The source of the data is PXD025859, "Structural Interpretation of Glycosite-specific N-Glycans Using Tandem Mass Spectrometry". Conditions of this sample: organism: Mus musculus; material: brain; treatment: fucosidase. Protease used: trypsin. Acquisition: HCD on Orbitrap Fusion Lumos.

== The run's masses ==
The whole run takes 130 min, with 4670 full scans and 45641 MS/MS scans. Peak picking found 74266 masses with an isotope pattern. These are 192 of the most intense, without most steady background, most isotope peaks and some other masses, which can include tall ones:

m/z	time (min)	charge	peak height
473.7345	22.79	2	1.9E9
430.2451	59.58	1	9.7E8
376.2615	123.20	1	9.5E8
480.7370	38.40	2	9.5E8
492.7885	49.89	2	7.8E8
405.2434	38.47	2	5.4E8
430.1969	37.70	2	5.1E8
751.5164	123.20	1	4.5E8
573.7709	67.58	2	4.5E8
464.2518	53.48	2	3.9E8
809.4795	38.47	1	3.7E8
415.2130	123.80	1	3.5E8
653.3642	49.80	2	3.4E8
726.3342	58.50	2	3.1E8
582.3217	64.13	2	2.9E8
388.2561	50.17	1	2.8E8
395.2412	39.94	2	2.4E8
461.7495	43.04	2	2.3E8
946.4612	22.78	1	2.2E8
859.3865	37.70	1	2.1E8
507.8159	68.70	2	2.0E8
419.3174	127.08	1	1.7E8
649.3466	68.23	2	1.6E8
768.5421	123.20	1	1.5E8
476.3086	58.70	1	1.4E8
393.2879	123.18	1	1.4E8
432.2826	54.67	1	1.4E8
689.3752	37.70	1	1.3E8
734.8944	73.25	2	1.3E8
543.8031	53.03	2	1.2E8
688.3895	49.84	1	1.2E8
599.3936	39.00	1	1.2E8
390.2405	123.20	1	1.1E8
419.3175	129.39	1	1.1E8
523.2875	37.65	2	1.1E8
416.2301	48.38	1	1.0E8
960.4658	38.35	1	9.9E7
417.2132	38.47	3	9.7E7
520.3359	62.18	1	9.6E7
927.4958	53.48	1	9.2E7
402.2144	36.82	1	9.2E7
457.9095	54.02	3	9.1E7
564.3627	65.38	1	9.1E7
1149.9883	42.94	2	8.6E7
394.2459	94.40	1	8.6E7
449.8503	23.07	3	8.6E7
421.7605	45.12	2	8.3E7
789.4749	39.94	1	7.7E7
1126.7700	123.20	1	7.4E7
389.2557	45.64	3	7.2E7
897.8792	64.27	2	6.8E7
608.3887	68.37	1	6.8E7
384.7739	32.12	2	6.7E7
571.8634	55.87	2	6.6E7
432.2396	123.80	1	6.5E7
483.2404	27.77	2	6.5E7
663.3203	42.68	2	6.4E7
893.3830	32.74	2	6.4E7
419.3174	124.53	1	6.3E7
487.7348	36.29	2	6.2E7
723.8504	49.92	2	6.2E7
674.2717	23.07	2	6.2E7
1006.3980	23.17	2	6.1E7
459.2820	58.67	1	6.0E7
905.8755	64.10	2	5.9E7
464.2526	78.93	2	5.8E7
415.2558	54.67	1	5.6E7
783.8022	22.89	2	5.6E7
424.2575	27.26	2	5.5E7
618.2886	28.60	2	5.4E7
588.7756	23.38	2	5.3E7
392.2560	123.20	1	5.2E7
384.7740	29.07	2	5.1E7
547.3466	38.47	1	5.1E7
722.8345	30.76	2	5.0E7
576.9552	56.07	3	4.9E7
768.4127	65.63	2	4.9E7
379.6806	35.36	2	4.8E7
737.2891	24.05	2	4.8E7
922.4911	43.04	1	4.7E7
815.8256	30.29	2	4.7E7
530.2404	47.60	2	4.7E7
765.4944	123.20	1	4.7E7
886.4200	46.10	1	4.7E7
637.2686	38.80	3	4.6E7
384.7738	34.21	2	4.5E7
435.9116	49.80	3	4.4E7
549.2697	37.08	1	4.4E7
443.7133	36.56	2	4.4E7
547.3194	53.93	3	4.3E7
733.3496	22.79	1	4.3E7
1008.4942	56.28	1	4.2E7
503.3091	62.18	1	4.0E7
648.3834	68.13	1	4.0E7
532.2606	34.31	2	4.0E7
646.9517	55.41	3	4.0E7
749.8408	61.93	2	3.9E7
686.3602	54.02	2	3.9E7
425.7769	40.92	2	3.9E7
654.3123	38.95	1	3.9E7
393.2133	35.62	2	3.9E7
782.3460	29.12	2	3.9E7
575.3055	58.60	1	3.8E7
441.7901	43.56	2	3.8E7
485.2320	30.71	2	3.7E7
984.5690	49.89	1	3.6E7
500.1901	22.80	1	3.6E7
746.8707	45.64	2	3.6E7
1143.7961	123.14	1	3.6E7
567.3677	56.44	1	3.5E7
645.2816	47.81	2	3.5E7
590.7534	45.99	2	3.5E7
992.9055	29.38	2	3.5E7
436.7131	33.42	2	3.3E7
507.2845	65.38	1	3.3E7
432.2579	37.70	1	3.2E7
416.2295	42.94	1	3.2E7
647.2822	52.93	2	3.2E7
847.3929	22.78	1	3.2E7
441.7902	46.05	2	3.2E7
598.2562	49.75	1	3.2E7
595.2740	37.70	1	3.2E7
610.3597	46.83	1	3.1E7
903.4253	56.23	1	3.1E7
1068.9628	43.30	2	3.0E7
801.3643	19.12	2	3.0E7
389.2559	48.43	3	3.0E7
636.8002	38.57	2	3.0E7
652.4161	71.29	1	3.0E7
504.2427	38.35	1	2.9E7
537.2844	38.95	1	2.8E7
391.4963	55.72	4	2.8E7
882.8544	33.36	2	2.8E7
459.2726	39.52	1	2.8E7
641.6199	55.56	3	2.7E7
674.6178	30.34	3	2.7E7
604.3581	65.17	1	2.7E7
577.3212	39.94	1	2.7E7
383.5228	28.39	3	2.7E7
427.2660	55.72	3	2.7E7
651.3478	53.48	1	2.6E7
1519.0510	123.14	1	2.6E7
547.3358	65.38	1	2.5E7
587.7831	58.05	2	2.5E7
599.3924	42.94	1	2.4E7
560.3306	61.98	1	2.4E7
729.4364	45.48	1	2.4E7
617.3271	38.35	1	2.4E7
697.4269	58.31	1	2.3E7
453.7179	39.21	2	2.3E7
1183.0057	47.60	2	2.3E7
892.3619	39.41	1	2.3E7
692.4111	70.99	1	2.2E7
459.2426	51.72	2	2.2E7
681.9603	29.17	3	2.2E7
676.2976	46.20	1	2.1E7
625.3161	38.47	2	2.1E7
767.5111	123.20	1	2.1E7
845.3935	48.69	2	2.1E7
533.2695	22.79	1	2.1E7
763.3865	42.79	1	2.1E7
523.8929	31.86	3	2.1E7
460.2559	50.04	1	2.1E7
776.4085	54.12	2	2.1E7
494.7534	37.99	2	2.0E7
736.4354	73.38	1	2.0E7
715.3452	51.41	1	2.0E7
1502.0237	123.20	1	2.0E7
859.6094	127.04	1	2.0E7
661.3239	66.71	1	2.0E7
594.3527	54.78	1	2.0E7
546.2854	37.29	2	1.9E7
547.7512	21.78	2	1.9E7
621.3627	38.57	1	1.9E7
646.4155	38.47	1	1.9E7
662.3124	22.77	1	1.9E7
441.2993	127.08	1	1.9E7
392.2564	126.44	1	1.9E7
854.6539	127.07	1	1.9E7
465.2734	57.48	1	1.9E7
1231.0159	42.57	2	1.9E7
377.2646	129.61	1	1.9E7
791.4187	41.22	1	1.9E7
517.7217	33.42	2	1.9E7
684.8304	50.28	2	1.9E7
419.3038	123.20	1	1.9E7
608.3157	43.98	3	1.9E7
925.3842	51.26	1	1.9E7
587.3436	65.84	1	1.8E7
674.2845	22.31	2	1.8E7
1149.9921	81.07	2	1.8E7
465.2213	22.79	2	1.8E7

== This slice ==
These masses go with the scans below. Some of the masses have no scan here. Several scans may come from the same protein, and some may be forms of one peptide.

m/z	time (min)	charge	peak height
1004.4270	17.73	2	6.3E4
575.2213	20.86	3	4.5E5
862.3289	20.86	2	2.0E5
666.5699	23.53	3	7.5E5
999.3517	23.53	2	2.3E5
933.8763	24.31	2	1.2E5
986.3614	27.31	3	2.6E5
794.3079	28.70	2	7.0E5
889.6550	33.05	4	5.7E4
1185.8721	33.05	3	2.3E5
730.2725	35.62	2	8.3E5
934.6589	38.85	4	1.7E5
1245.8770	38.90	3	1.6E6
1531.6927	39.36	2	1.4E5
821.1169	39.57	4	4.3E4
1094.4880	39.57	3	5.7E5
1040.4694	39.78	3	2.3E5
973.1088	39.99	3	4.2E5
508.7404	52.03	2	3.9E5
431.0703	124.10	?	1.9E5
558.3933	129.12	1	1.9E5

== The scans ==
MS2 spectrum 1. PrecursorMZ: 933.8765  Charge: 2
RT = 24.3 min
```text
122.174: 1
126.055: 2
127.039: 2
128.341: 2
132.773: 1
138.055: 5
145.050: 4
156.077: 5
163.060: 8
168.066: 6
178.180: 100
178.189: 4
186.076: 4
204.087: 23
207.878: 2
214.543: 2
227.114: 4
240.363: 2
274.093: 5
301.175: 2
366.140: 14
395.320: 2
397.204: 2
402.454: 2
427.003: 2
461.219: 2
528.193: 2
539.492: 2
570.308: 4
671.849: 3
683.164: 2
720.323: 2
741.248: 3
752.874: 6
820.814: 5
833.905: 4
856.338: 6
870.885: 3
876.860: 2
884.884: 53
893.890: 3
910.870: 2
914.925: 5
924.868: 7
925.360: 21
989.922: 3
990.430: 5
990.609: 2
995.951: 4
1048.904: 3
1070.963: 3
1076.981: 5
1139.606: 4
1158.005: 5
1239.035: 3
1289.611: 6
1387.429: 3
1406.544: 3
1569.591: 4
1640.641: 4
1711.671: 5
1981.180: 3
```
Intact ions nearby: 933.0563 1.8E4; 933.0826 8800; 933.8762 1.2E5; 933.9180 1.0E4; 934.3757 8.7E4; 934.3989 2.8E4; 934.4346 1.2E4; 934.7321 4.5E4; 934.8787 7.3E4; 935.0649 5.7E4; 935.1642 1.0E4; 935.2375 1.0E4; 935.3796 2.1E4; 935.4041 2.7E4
Rank 1: NHRESNS(+79.97)NQC(+57.02)VYAAH 30% or NHRES(+79.97)NSNQC(+57.02)VYAAH 20% or something unlisted 50%
Too few site-determining ions to place the modification firmly.
Protein: Excitatory amino acid transporter 2 (Slc1a2, P43006), if the peptide is right
Peaks accounted for (first sequence):
- 156.077: y1
- 227.114: y2
- 461.219: y4
- 720.323: y6
- 820.814: b13^2
- 856.338: b14^2
- 876.860: y14^2
- 884.884: parent-H3PO4^2
- 924.868: parent-H2O^2
- 925.360: parent-NH3^2
- 1406.544: b11
- 1569.591: b12
- 1640.641: b13
- 1711.671: b14

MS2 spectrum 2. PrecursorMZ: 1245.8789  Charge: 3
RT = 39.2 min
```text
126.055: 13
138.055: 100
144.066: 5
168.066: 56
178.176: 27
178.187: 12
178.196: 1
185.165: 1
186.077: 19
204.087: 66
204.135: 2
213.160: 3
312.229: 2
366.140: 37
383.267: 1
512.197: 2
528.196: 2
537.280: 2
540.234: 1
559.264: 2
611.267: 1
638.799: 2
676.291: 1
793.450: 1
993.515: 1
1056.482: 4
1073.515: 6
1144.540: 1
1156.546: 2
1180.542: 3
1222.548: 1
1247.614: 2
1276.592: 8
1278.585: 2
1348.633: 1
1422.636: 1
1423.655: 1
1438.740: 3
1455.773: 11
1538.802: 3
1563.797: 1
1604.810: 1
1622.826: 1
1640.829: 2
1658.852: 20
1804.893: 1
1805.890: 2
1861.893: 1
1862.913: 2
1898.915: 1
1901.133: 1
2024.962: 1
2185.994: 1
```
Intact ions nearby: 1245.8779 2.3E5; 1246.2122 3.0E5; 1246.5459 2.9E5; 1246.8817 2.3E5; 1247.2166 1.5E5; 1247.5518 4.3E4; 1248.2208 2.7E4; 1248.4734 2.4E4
Rank 1: VLVAPPSEEANTTK carrying about 2280 Da of N-glycan of unsettled composition 90%
Protein: Excitatory amino acid transporter 2 (Slc1a2, P43006)
Peaks accounted for:
- 138.055: ox HexNAc fragment
- 144.066: ox HexNAc fragment
- 168.066: ox HexNAc-2H2O
- 185.165: a2
- 186.077: ox HexNAc-H2O
- 204.087: ox HexNAc
- 213.160: b2
- 312.229: b3
- 366.140: ox HexHexNAc
- 383.267: b4
- 512.197: ox HexHexNAcFuc
- 528.196: ox Hex2HexNAc
- 540.234: internal-PPSEE
- 611.267: internal-PPSEEA
- 793.450: b8
- 993.515: b10
- 1056.482: y10-NH3
- 1073.515: y10
- 1144.540: y11
- 1455.773: Y0
- 1658.852: Y1
- 1804.893: Y1+Fuc
- 1805.890: Y1+Fuc+i

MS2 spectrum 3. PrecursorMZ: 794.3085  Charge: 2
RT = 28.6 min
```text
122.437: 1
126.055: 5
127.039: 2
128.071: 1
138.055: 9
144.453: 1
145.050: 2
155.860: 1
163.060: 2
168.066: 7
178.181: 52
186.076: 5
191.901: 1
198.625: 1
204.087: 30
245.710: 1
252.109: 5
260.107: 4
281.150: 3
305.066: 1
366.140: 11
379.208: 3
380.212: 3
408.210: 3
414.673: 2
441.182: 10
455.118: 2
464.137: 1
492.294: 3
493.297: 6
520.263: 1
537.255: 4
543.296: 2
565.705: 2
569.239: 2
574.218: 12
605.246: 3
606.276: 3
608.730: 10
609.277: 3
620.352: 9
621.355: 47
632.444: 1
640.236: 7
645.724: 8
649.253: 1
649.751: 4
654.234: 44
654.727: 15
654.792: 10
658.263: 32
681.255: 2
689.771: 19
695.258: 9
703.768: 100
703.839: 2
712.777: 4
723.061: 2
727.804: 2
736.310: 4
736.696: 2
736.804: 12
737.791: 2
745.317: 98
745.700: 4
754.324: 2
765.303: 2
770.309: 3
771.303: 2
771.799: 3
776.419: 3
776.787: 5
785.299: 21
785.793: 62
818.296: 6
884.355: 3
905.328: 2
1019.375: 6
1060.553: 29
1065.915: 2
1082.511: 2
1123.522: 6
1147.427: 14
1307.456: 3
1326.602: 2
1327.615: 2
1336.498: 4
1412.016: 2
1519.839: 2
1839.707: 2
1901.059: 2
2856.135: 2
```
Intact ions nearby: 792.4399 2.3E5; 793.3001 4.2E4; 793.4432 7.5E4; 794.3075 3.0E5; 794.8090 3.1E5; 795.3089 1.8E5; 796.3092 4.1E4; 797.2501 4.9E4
Rank 1: NHRES(+79.97)NSNQC(+57.02)VY 99%
Protein: Excitatory amino acid transporter 2 (Slc1a2, P43006)
Peaks accounted for:
- 252.109: b2
- 260.107: internal-C(+57.02)V
- 281.150: y2
- 380.212: a3
- 408.210: b3
- 441.182: y3
- 537.255: b4
- 565.705: b9-NH3^2
- 569.239: y4
- 574.218: b9^2
- 605.246: b10-H3PO4^2
- 606.276: b5-H3PO4
- 645.724: b10-NH3^2
- 654.234: b10^2
- 695.258: b11-NH3^2
- 703.768: b11^2
- 745.317: parent-H3PO4^2
- 770.309: y6
- 785.299: parent-H2O^2
- 785.793: parent-NH3^2
- 818.296: b6
- 884.355: y7
- 905.328: b7
- 1019.375: b8
- 1147.427: b9
- 1307.456: b10
- 1336.498: y10

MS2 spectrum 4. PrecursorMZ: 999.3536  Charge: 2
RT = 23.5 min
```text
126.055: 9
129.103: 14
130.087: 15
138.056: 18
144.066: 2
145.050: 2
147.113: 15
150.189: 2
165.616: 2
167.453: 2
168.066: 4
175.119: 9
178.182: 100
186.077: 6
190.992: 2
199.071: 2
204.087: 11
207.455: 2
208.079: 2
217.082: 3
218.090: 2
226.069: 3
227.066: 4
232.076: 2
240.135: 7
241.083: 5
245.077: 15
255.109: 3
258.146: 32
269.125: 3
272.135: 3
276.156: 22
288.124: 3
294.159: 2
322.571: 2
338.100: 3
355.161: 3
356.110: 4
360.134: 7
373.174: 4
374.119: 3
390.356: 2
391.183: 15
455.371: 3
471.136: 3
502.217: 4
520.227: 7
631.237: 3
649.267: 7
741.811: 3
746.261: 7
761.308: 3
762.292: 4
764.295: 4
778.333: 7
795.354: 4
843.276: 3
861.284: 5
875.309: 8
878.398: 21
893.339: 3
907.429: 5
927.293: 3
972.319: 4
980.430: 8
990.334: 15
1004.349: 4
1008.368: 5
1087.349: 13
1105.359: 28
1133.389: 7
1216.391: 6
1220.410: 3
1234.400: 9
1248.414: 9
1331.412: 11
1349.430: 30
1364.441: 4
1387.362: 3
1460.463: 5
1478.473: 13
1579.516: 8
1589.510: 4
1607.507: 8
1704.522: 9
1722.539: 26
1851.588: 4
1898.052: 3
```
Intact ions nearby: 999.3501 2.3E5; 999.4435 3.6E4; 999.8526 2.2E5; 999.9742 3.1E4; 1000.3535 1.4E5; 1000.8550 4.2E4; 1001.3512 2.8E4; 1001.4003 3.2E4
Rank 1: EDDDDRDEDEDEEDEK 98%
Protein: Calreticulin (Calr, P14211)
Peaks accounted for:
- 129.103: y1-H2O
- 130.087: y1-NH3
- 147.113: y1
- 217.082: a2
- 227.066: b2-H2O
- 245.077: b2
- 258.146: y2-H2O
- 272.135: internal-DR
- 276.156: y2
- 356.110: internal-EDE-H2O
- 373.174: y3-H2O
- 374.119: internal-EDE
- 391.183: y3
- 502.217: y4-H2O
- 520.227: y4
- 649.267: y5
- 746.261: b6
- 762.292: y12^2
- 764.295: y6
- 843.276: b7-H2O
- 861.284: b7
- 893.339: y7
- 972.319: b8-H2O
- 990.334: b8
- 1008.368: y8
- 1087.349: b9-H2O
- 1105.359: b9
- 1216.391: b10-H2O
- 1234.400: b10
- 1331.412: b11-H2O
- 1349.430: b11
- 1460.463: b12-H2O
- 1478.473: b12
- 1579.516: a13
- 1589.510: b13-H2O
- 1607.507: b13
- 1704.522: b14-H2O
- 1722.539: b14
- 1851.588: b15

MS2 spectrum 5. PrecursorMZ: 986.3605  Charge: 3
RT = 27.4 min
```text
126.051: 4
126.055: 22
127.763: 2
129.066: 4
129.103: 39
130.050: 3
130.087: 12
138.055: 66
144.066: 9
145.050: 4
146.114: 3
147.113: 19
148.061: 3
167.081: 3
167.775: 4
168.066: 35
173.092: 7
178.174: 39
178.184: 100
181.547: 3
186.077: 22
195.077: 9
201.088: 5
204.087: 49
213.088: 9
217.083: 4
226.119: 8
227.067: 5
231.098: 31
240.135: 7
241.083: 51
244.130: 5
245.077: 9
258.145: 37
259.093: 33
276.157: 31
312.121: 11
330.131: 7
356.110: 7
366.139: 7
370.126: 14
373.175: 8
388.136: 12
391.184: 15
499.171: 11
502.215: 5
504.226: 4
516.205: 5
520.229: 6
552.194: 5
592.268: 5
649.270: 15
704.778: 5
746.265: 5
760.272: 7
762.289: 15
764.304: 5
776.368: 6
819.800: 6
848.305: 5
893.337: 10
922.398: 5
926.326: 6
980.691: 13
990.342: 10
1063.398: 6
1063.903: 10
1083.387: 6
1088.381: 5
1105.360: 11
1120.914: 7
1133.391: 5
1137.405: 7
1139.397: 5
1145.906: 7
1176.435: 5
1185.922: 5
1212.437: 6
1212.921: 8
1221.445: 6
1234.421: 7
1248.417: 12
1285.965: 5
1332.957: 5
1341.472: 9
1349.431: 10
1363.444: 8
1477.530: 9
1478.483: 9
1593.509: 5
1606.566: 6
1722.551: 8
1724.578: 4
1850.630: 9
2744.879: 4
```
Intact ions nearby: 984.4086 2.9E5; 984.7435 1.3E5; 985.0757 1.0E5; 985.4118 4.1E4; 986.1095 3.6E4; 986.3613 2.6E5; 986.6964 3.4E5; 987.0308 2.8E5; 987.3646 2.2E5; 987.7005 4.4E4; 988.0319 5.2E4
Compared with scan 4, this peptide measures about 959.37 Da heavier. Recurring here: scan 4's y1, y2, y3, y4, y5, y6, y7 and y12^2.
Rank 1: EEEEAEDKEDDDDRDEDEDEEDEK 99%
Protein: Calreticulin (Calr, P14211)
Peaks accounted for:
- 129.103: y1-H2O
- 130.087: y1-NH3
- 147.113: y1
- 231.098: a2
- 241.083: b2-H2O
- 258.145: y2-H2O
- 259.093: b2
- 276.157: y2
- 312.121: internal-EEA-H2O
- 330.131: internal-EEA
- 370.126: b3-H2O
- 373.175: y3-H2O
- 388.136: b3
- 391.184: y3
- 499.171: b4-H2O
- 502.215: y4-H2O
- 516.205: internal-DRDE
- 520.229: y4
- 649.270: y5
- 704.778: y11^2
- 762.289: y12^2
- 764.304: y6
- 819.800: y13^2
- 893.337: y7
- 926.326: y15-NH3^2
- 980.691: parent-NH3^3
- 1063.398: y17^2
- 1063.903: y17^2+i
- 1088.381: b18-H2O^2
- 1120.914: y18^2
- 1137.405: y9
- 1145.906: b19-H2O^2
- 1176.435: y19-H2O^2
- 1212.437: y20-NH3^2
- 1234.421: y10-H2O
- 1332.957: b22-NH3^2
- 1341.472: b22^2
- 1850.630: y15-H2O

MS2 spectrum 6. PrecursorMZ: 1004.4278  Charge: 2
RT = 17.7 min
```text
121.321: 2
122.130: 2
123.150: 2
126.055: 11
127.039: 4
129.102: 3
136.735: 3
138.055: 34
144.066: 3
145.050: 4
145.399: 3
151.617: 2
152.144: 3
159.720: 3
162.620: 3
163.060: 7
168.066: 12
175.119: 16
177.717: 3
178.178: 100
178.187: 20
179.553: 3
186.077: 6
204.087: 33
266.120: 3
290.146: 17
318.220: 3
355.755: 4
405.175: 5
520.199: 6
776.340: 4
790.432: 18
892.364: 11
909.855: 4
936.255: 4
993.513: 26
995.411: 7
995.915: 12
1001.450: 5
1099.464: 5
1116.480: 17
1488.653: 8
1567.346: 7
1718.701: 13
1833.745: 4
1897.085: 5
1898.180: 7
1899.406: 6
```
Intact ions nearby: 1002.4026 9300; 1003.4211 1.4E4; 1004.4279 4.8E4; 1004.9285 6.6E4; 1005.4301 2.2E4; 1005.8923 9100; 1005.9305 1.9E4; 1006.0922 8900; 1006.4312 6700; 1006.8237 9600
Rank 1: RKEEEEAEDKEDDDDR 90%
Protein: Calreticulin (Calr, P14211)
Peaks accounted for:
- 175.119: y1
- 290.146: y2
- 405.175: y3
- 520.199: y4
- 892.364: y7
- 995.411: parent-H2O^2
- 995.915: parent-NH3^2
- 1001.450: b8
- 1099.464: b9-NH3
- 1116.480: b9
- 1488.653: b12
- 1718.701: b14
- 1833.745: b15

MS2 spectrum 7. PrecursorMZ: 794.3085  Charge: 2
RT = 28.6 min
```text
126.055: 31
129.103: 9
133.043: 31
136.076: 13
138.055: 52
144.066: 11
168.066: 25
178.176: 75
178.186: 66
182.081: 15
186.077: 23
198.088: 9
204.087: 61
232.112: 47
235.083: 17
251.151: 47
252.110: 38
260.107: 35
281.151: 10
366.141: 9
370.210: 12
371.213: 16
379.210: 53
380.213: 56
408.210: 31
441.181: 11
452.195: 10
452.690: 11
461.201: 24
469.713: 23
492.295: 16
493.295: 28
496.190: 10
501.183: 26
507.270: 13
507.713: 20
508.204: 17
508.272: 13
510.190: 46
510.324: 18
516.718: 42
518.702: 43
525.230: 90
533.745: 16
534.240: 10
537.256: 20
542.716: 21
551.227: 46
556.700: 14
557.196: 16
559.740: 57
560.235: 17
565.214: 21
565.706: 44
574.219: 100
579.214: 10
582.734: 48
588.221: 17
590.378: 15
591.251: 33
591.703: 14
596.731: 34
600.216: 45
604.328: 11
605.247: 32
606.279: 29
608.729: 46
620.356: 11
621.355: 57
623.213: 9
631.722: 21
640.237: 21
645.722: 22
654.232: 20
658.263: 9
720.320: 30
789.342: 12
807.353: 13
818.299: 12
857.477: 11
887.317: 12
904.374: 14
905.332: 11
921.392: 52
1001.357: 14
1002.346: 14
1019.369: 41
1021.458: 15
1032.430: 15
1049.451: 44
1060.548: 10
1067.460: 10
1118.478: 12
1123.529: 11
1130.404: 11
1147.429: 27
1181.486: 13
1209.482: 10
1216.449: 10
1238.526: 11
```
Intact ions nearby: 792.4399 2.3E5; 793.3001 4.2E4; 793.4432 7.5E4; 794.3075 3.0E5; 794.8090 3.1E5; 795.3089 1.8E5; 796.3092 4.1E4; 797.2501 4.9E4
The same precursor as scan 3 and at about the same time. Shared peaks include scan 3's b6, b7, b8, b9, b9^2, b10^2, y2 and y3.
Rank 1: NHRES(+79.97)NSNQC(+57.02)VY 99%
Protein: Excitatory amino acid transporter 2 (Slc1a2, P43006)
Peaks accounted for:
- 133.043: imm C(cam)
- 136.076: imm Y
- 182.081: y1
- 235.083: b2-NH3
- 252.110: b2
- 281.151: y2
- 380.213: a3
- 408.210: b3
- 441.181: y3
- 461.201: b8-H3PO4^2
- 501.183: b8-H2O^2
- 510.190: b8^2
- 525.230: b9-H3PO4^2
- 537.256: b4
- 551.227: y4-H2O
- 565.214: b9-H2O^2
- 565.706: b9-NH3^2
- 574.219: b9^2
- 605.247: b10-H3PO4^2
- 606.279: b5-H3PO4
- 645.722: b10-NH3^2
- 654.232: b10^2
- 720.320: b6-H3PO4
- 807.353: b7-H3PO4
- 818.299: b6
- 887.317: b7-H2O
- 905.332: b7
- 921.392: b8-H3PO4
- 1001.357: b8-H2O
- 1002.346: b8-NH3
- 1019.369: b8
- 1049.451: b9-H3PO4
- 1130.404: b9-NH3
- 1147.429: b9
- 1209.482: b10-H3PO4
- 1238.526: y10-H3PO4

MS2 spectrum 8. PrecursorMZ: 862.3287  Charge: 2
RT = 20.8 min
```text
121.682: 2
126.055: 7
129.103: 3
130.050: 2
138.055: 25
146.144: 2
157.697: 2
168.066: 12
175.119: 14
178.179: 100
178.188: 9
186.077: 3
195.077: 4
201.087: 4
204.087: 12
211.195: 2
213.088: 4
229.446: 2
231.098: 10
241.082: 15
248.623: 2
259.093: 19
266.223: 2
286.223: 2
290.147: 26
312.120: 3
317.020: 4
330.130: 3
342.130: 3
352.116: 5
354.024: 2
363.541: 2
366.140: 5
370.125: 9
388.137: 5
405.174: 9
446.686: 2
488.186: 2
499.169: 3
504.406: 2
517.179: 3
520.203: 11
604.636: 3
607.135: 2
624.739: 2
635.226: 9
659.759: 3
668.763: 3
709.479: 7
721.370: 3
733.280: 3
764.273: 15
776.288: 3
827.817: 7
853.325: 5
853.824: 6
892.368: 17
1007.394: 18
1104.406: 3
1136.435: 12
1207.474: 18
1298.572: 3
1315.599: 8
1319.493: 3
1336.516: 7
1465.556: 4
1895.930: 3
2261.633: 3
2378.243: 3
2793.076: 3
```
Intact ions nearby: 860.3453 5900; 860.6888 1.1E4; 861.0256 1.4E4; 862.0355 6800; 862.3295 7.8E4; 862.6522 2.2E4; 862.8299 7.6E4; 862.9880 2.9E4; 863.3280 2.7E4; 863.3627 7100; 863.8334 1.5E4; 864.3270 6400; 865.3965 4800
Relative to scan 6, this peptide measures about 284.20 Da lighter. Shared peaks include scan 6's y1, y2, y3, y4 and y7.
Rank 1: EEEEAEDKEDDDDR 99%
Protein: Calreticulin (Calr, P14211)
Peaks accounted for:
- 175.119: y1
- 201.087: internal-EA
- 231.098: a2
- 241.082: b2-H2O
- 259.093: b2
- 290.147: y2
- 312.120: internal-EEA-H2O
- 330.130: internal-EEA
- 370.125: b3-H2O
- 388.137: b3
- 405.174: y3
- 446.686: y7^2
- 499.169: b4-H2O
- 517.179: b4
- 520.203: y4
- 635.226: y5
- 659.759: y11-H2O^2
- 668.763: y11^2
- 733.280: y12^2
- 764.273: y6
- 853.325: parent-H2O^2
- 853.824: parent-H2O^2+i
- 892.368: y7
- 1007.394: y8
- 1136.435: y9
- 1207.474: y10
- 1336.516: y11
- 1465.556: y12

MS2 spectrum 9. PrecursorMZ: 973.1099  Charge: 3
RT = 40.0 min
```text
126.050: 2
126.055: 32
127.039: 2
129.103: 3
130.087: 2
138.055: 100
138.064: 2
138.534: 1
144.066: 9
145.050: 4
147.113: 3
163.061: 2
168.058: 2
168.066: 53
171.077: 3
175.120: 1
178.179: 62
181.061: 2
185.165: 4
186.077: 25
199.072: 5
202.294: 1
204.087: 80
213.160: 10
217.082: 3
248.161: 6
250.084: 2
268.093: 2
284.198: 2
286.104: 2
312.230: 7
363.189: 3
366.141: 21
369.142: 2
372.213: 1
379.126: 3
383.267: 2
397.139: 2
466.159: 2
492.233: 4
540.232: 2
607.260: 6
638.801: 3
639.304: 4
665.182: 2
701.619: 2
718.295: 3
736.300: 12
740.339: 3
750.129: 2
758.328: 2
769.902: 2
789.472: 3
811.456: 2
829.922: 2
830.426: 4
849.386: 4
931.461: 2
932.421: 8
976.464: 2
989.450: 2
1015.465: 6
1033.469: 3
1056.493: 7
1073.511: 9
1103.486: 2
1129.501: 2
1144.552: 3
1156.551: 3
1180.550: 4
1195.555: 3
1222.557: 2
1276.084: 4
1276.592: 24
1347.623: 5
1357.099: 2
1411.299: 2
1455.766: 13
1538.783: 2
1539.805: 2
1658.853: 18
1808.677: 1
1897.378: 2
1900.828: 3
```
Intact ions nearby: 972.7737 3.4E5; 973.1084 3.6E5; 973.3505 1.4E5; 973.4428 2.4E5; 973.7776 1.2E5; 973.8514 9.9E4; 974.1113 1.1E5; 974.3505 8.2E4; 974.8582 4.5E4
Rank 1: VLVAPPSEEAN(+1460.53)TTK isolated at M+1 90%
Protein: Excitatory amino acid transporter 2 (Slc1a2, P43006)
Peaks accounted for:
- 129.103: y1-H2O
- 130.087: y1-NH3
- 138.055: ox HexNAc fragment
- 144.066: ox HexNAc fragment
- 147.113: y1
- 168.066: ox HexNAc-2H2O
- 185.165: a2
- 186.077: ox HexNAc-H2O
- 199.072: internal-SE-H2O
- 204.087: ox HexNAc
- 213.160: b2
- 217.082: internal-SE
- 248.161: y2
- 284.198: internal-LVA
- 312.230: b3
- 366.141: ox HexHexNAc
- 383.267: b4
- 540.232: internal-PPSEE
- 976.464: y9
- 1056.493: y10-NH3
- 1073.511: y10
- 1144.552: y11
- 1455.766: Y0
- 1658.853: Y1

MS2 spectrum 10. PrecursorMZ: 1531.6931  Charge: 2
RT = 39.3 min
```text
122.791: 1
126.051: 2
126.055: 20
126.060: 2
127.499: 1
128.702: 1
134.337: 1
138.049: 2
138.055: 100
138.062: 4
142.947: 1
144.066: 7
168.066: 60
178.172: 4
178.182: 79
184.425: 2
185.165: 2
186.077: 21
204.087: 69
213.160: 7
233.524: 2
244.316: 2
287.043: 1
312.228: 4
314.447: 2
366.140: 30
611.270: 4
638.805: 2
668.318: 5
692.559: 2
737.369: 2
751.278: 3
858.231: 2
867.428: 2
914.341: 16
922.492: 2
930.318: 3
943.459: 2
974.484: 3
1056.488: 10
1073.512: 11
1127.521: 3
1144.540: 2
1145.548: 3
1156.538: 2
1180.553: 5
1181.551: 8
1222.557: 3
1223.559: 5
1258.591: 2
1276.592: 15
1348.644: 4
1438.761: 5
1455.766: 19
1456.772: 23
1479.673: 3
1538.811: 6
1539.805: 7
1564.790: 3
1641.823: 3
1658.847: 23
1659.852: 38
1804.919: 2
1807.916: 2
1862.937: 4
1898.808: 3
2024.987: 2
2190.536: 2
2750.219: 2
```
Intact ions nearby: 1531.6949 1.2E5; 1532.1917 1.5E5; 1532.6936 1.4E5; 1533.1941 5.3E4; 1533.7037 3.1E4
Rank 1: VLVAPPSEEANTTK carrying about 1607 Da of N-glycan of unsettled composition 90%
Protein: Excitatory amino acid transporter 2 (Slc1a2, P43006)
Peaks accounted for:
- 138.055: ox HexNAc fragment
- 144.066: ox HexNAc fragment
- 168.066: ox HexNAc-2H2O
- 185.165: a2
- 186.077: ox HexNAc-H2O
- 204.087: ox HexNAc
- 213.160: b2
- 312.228: b3
- 366.140: ox HexHexNAc
- 611.270: internal-PPSEEA
- 922.492: b9
- 1056.488: y10-NH3
- 1073.512: y10
- 1127.521: y11-NH3
- 1144.540: y11
- 1145.548: y11+i
- 1455.766: Y0
- 1456.772: Y0+i
- 1658.847: Y1
- 1659.852: Y1+i
- 1804.919: Y1+Fuc

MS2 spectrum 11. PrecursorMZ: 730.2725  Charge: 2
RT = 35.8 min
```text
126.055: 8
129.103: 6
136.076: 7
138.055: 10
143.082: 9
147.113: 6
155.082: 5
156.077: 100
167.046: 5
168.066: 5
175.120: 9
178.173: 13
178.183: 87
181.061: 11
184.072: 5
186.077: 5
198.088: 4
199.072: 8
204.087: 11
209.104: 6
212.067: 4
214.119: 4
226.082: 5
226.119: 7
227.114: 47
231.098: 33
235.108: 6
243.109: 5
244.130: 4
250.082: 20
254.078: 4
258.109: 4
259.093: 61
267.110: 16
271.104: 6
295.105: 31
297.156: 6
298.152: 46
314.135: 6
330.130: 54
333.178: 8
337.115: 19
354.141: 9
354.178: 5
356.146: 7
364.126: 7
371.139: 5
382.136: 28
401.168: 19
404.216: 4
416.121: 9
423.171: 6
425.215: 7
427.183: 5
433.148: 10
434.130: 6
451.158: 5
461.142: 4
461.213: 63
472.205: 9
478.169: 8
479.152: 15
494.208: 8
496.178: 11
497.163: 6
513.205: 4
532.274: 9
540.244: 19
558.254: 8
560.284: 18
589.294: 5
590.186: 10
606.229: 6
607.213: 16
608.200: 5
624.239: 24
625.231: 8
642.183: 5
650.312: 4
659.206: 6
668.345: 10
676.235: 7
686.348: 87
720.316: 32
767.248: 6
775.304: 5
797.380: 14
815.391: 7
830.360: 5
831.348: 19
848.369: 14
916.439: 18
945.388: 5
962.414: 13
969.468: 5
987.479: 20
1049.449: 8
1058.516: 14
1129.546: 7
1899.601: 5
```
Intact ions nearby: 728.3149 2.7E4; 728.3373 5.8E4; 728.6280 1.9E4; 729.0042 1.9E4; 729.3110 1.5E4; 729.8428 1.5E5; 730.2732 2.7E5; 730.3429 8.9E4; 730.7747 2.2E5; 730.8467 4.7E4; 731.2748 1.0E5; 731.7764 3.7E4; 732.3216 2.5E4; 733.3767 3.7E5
Rank 1: ES(+79.97)NSNQC(+57.02)VYAAH 95% or ESNS(+79.97)NQC(+57.02)VYAAH 5%
Too few site-determining ions to place the modification firmly.
Protein: Excitatory amino acid transporter 2 (Slc1a2, P43006)
Peaks accounted for (first sequence):
- 136.076: imm Y
- 156.077: y1
- 199.072: b2-H3PO4
- 209.104: y2-H2O
- 227.114: y2
- 298.152: y3
- 423.171: internal-C(+57.02)VY
- 461.213: y4
- 494.208: internal-C(+57.02)VYA
- 560.284: y5
- 720.316: y6
- 831.348: y7-NH3
- 848.369: y7
- 945.388: y8-NH3
- 962.414: y8
- 1049.449: y9

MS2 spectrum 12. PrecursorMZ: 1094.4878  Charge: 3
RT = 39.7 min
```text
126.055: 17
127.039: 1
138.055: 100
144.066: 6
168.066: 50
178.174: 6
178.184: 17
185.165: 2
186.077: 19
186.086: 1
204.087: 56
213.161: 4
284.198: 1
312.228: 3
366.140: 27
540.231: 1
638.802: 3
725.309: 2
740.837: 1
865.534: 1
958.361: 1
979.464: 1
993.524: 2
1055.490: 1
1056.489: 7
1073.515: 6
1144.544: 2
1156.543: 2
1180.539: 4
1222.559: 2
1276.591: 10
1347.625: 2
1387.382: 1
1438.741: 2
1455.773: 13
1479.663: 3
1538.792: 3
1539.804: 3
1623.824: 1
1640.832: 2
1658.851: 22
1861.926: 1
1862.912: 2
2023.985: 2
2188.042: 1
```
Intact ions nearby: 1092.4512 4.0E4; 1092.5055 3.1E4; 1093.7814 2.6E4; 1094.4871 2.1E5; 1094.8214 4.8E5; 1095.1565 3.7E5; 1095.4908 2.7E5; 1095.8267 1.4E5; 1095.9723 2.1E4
Rank 1: VLVAPPSEEAN(+1825.66)TTK 90%
Protein: Excitatory amino acid transporter 2 (Slc1a2, P43006)
Peaks accounted for:
- 138.055: ox HexNAc fragment
- 144.066: ox HexNAc fragment
- 168.066: ox HexNAc-2H2O
- 185.165: a2
- 186.077: ox HexNAc-H2O
- 186.086: internal-AN
- 204.087: ox HexNAc
- 213.161: b2
- 284.198: internal-LVA
- 312.228: b3
- 366.140: ox HexHexNAc
- 540.231: internal-PPSEE
- 993.524: b10
- 1055.490: y10-H2O
- 1056.489: y10-NH3
- 1073.515: y10
- 1144.544: y11
- 1455.773: Y0
- 1658.851: Y1
- 1861.926: Y2
- 2023.985: Y3

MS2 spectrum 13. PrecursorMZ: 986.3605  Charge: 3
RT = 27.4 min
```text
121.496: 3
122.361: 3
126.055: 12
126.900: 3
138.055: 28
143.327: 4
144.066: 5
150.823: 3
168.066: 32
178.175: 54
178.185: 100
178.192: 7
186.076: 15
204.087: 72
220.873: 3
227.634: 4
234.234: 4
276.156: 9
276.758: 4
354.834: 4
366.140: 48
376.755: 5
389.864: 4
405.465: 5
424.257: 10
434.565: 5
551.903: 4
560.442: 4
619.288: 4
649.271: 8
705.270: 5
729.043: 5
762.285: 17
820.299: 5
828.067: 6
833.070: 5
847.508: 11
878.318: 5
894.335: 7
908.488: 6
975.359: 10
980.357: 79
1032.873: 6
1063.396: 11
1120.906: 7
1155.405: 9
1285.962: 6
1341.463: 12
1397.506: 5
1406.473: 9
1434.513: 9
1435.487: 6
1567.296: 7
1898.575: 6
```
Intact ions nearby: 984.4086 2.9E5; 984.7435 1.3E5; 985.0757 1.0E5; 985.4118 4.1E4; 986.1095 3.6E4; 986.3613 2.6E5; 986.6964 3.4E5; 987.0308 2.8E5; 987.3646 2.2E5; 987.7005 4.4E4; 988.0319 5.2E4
The same precursor as scan 5 and at about the same time. Recurring here: scan 5's b22^2, y2, y5, y12^2, y17^2 and y18^2.
Rank 1: EEEEAEDKEDDDDRDEDEDEEDEK 90%
Protein: Calreticulin (Calr, P14211)
Peaks accounted for:
- 276.156: y2
- 649.271: y5
- 762.285: y12^2
- 975.359: b16^2
- 980.357: parent-H2O^3
- 1032.873: b17^2
- 1063.396: y17^2
- 1120.906: y18^2
- 1341.463: b22^2
- 1434.513: b12

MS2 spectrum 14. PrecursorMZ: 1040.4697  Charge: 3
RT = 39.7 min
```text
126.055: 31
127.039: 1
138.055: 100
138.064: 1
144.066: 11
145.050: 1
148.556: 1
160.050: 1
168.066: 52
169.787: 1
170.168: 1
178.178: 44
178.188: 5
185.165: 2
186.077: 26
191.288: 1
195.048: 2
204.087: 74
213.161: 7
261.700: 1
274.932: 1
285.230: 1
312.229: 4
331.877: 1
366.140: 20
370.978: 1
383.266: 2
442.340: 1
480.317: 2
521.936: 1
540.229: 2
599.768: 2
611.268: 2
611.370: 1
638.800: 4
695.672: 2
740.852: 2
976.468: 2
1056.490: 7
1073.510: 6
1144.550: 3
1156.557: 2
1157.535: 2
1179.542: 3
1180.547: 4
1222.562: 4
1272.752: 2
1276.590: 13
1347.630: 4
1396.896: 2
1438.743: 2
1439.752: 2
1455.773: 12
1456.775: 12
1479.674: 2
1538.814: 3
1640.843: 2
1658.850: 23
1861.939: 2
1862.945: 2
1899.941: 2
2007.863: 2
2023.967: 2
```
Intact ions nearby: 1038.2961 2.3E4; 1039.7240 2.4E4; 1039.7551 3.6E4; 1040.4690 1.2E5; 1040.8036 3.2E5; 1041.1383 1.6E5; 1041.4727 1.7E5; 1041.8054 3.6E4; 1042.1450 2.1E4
Rank 1: VLVAPPSEEAN(+1663.61)TTK 90%
Protein: Excitatory amino acid transporter 2 (Slc1a2, P43006)
Peaks accounted for:
- 138.055: ox HexNAc fragment
- 144.066: ox HexNAc fragment
- 168.066: ox HexNAc-2H2O
- 185.165: a2
- 186.077: ox HexNAc-H2O
- 204.087: ox HexNAc
- 213.161: b2
- 312.229: b3
- 366.140: ox HexHexNAc
- 383.266: b4
- 480.317: b5
- 540.229: internal-PPSEE
- 611.268: internal-PPSEEA
- 976.468: y9
- 1056.490: y10-NH3
- 1073.510: y10
- 1144.550: y11
- 1455.773: Y0
- 1456.775: Y0+i
- 1658.850: Y1
- 1861.939: Y2
- 1862.945: Y2+i
- 2023.967: Y3

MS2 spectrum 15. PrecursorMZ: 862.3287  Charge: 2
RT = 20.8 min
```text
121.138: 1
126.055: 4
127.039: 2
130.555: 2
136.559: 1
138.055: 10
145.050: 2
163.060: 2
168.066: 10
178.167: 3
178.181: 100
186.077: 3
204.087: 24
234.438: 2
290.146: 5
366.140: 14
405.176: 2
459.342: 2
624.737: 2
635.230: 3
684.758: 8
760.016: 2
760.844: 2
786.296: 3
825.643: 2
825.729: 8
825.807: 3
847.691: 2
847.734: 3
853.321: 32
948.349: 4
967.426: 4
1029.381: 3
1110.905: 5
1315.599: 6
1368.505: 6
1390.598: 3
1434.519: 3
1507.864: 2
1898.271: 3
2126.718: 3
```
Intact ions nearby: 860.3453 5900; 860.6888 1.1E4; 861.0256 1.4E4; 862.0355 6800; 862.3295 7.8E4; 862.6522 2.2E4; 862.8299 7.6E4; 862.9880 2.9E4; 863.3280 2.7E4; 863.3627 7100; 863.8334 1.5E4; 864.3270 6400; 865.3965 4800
Same precursor as scan 8 and at about the same time. Shared peaks include scan 8's y2, y3 and y5.
Rank 1: EEEEAEDKEDDDDR 60% or something unlisted 40%
Protein: Calreticulin (Calr, P14211), if the peptide is right
Peaks accounted for:
- 290.146: y2
- 405.176: y3
- 635.230: y5
- 853.321: parent-H2O^2
- 1434.519: b12

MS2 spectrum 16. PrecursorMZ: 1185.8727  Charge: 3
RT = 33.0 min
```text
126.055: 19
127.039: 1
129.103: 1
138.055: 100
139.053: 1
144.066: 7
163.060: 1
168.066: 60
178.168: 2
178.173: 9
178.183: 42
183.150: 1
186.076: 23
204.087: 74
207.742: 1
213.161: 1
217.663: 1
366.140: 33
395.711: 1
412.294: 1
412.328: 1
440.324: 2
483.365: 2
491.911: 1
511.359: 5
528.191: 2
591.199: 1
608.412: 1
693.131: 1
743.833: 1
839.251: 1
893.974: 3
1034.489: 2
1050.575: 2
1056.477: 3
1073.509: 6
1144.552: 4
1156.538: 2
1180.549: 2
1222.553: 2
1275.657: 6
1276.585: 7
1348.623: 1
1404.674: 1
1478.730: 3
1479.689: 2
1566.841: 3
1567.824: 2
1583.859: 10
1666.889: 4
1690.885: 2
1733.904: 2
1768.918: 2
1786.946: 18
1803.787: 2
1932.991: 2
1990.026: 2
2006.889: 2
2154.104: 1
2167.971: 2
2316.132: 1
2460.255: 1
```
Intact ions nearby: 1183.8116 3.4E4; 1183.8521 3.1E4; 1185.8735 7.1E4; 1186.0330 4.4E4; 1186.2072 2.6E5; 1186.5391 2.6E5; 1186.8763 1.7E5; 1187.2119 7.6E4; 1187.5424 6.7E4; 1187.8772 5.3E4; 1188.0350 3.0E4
Rank 1: KVLVAPPSEEAN(+1971.72)TTK 90%
Protein: Excitatory amino acid transporter 2 (Slc1a2, P43006)
Peaks accounted for:
- 129.103: y1-H2O
- 138.055: ox HexNAc fragment
- 144.066: ox HexNAc fragment
- 168.066: ox HexNAc-2H2O
- 186.076: ox HexNAc-H2O
- 204.087: ox HexNAc
- 213.161: internal-VL
- 366.140: ox HexHexNAc
- 412.328: a4
- 440.324: b4
- 483.365: a5
- 511.359: b5
- 528.191: ox Hex2HexNAc
- 608.412: b6
- 893.974: Y1^2
- 1050.575: b10
- 1056.477: y10-NH3
- 1073.509: y10
- 1144.552: y11
- 1583.859: Y0
- 1786.946: Y1
- 1932.991: Y1+Fuc
- 1990.026: Y2

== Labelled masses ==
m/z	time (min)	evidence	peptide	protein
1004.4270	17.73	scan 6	RKEEEEAEDKEDDDDR	Calr
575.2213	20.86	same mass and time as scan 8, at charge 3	EEEEAEDKEDDDDR	Calr
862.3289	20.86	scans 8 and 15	EEEEAEDKEDDDDR	Calr
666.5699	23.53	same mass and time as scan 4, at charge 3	EDDDDRDEDEDEEDEK	Calr
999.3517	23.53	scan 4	EDDDDRDEDEDEEDEK	Calr
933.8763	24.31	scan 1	NHRESNS(+79.97)NQC(+57.02)VYAAH (only a guess)	Slc1a2, if the peptide is right
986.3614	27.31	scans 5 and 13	EEEEAEDKEDDDDRDEDEDEEDEK	Calr
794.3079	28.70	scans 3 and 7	NHRES(+79.97)NSNQC(+57.02)VY	Slc1a2
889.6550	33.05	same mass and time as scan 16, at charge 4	KVLVAPPSEEAN(+1971.72)TTK	Slc1a2
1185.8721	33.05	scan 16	KVLVAPPSEEAN(+1971.72)TTK	Slc1a2
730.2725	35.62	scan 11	ES(+79.97)NSNQC(+57.02)VYAAH (site uncertain)	Slc1a2
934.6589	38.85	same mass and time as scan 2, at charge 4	VLVAPPSEEANTTK with an N-glycan of about 2280 Da, composition not settled	Slc1a2
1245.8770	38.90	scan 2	VLVAPPSEEANTTK carrying about 2280 Da of N-glycan of unsettled composition	Slc1a2
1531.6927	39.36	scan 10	VLVAPPSEEANTTK carrying about 1607 Da of N-glycan of unsettled composition	Slc1a2
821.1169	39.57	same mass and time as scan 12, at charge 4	VLVAPPSEEAN(+1825.66)TTK	Slc1a2
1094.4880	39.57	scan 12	VLVAPPSEEAN(+1825.66)TTK	Slc1a2
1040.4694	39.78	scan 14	VLVAPPSEEAN(+1663.61)TTK	Slc1a2
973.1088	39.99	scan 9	VLVAPPSEEAN(+1460.53)TTK isolated at M+1	Slc1a2
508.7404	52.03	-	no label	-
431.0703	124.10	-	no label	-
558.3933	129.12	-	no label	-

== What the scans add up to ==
- Scans 2, 3, 7, 9, 10, 11, 12, 14 and 16: 4 peptides of Excitatory amino acid transporter 2 (Slc1a2, P43006). These scans cover residues 194-208 and 526-540 of its 572 residues. Scan 1 may belong here too.
- Scans 4, 5, 6, 8 and 13: 4 peptides of Calreticulin (Calr, P14211). These scans cover residues 376-401 of its 416 residues. Scan 15 may belong here too.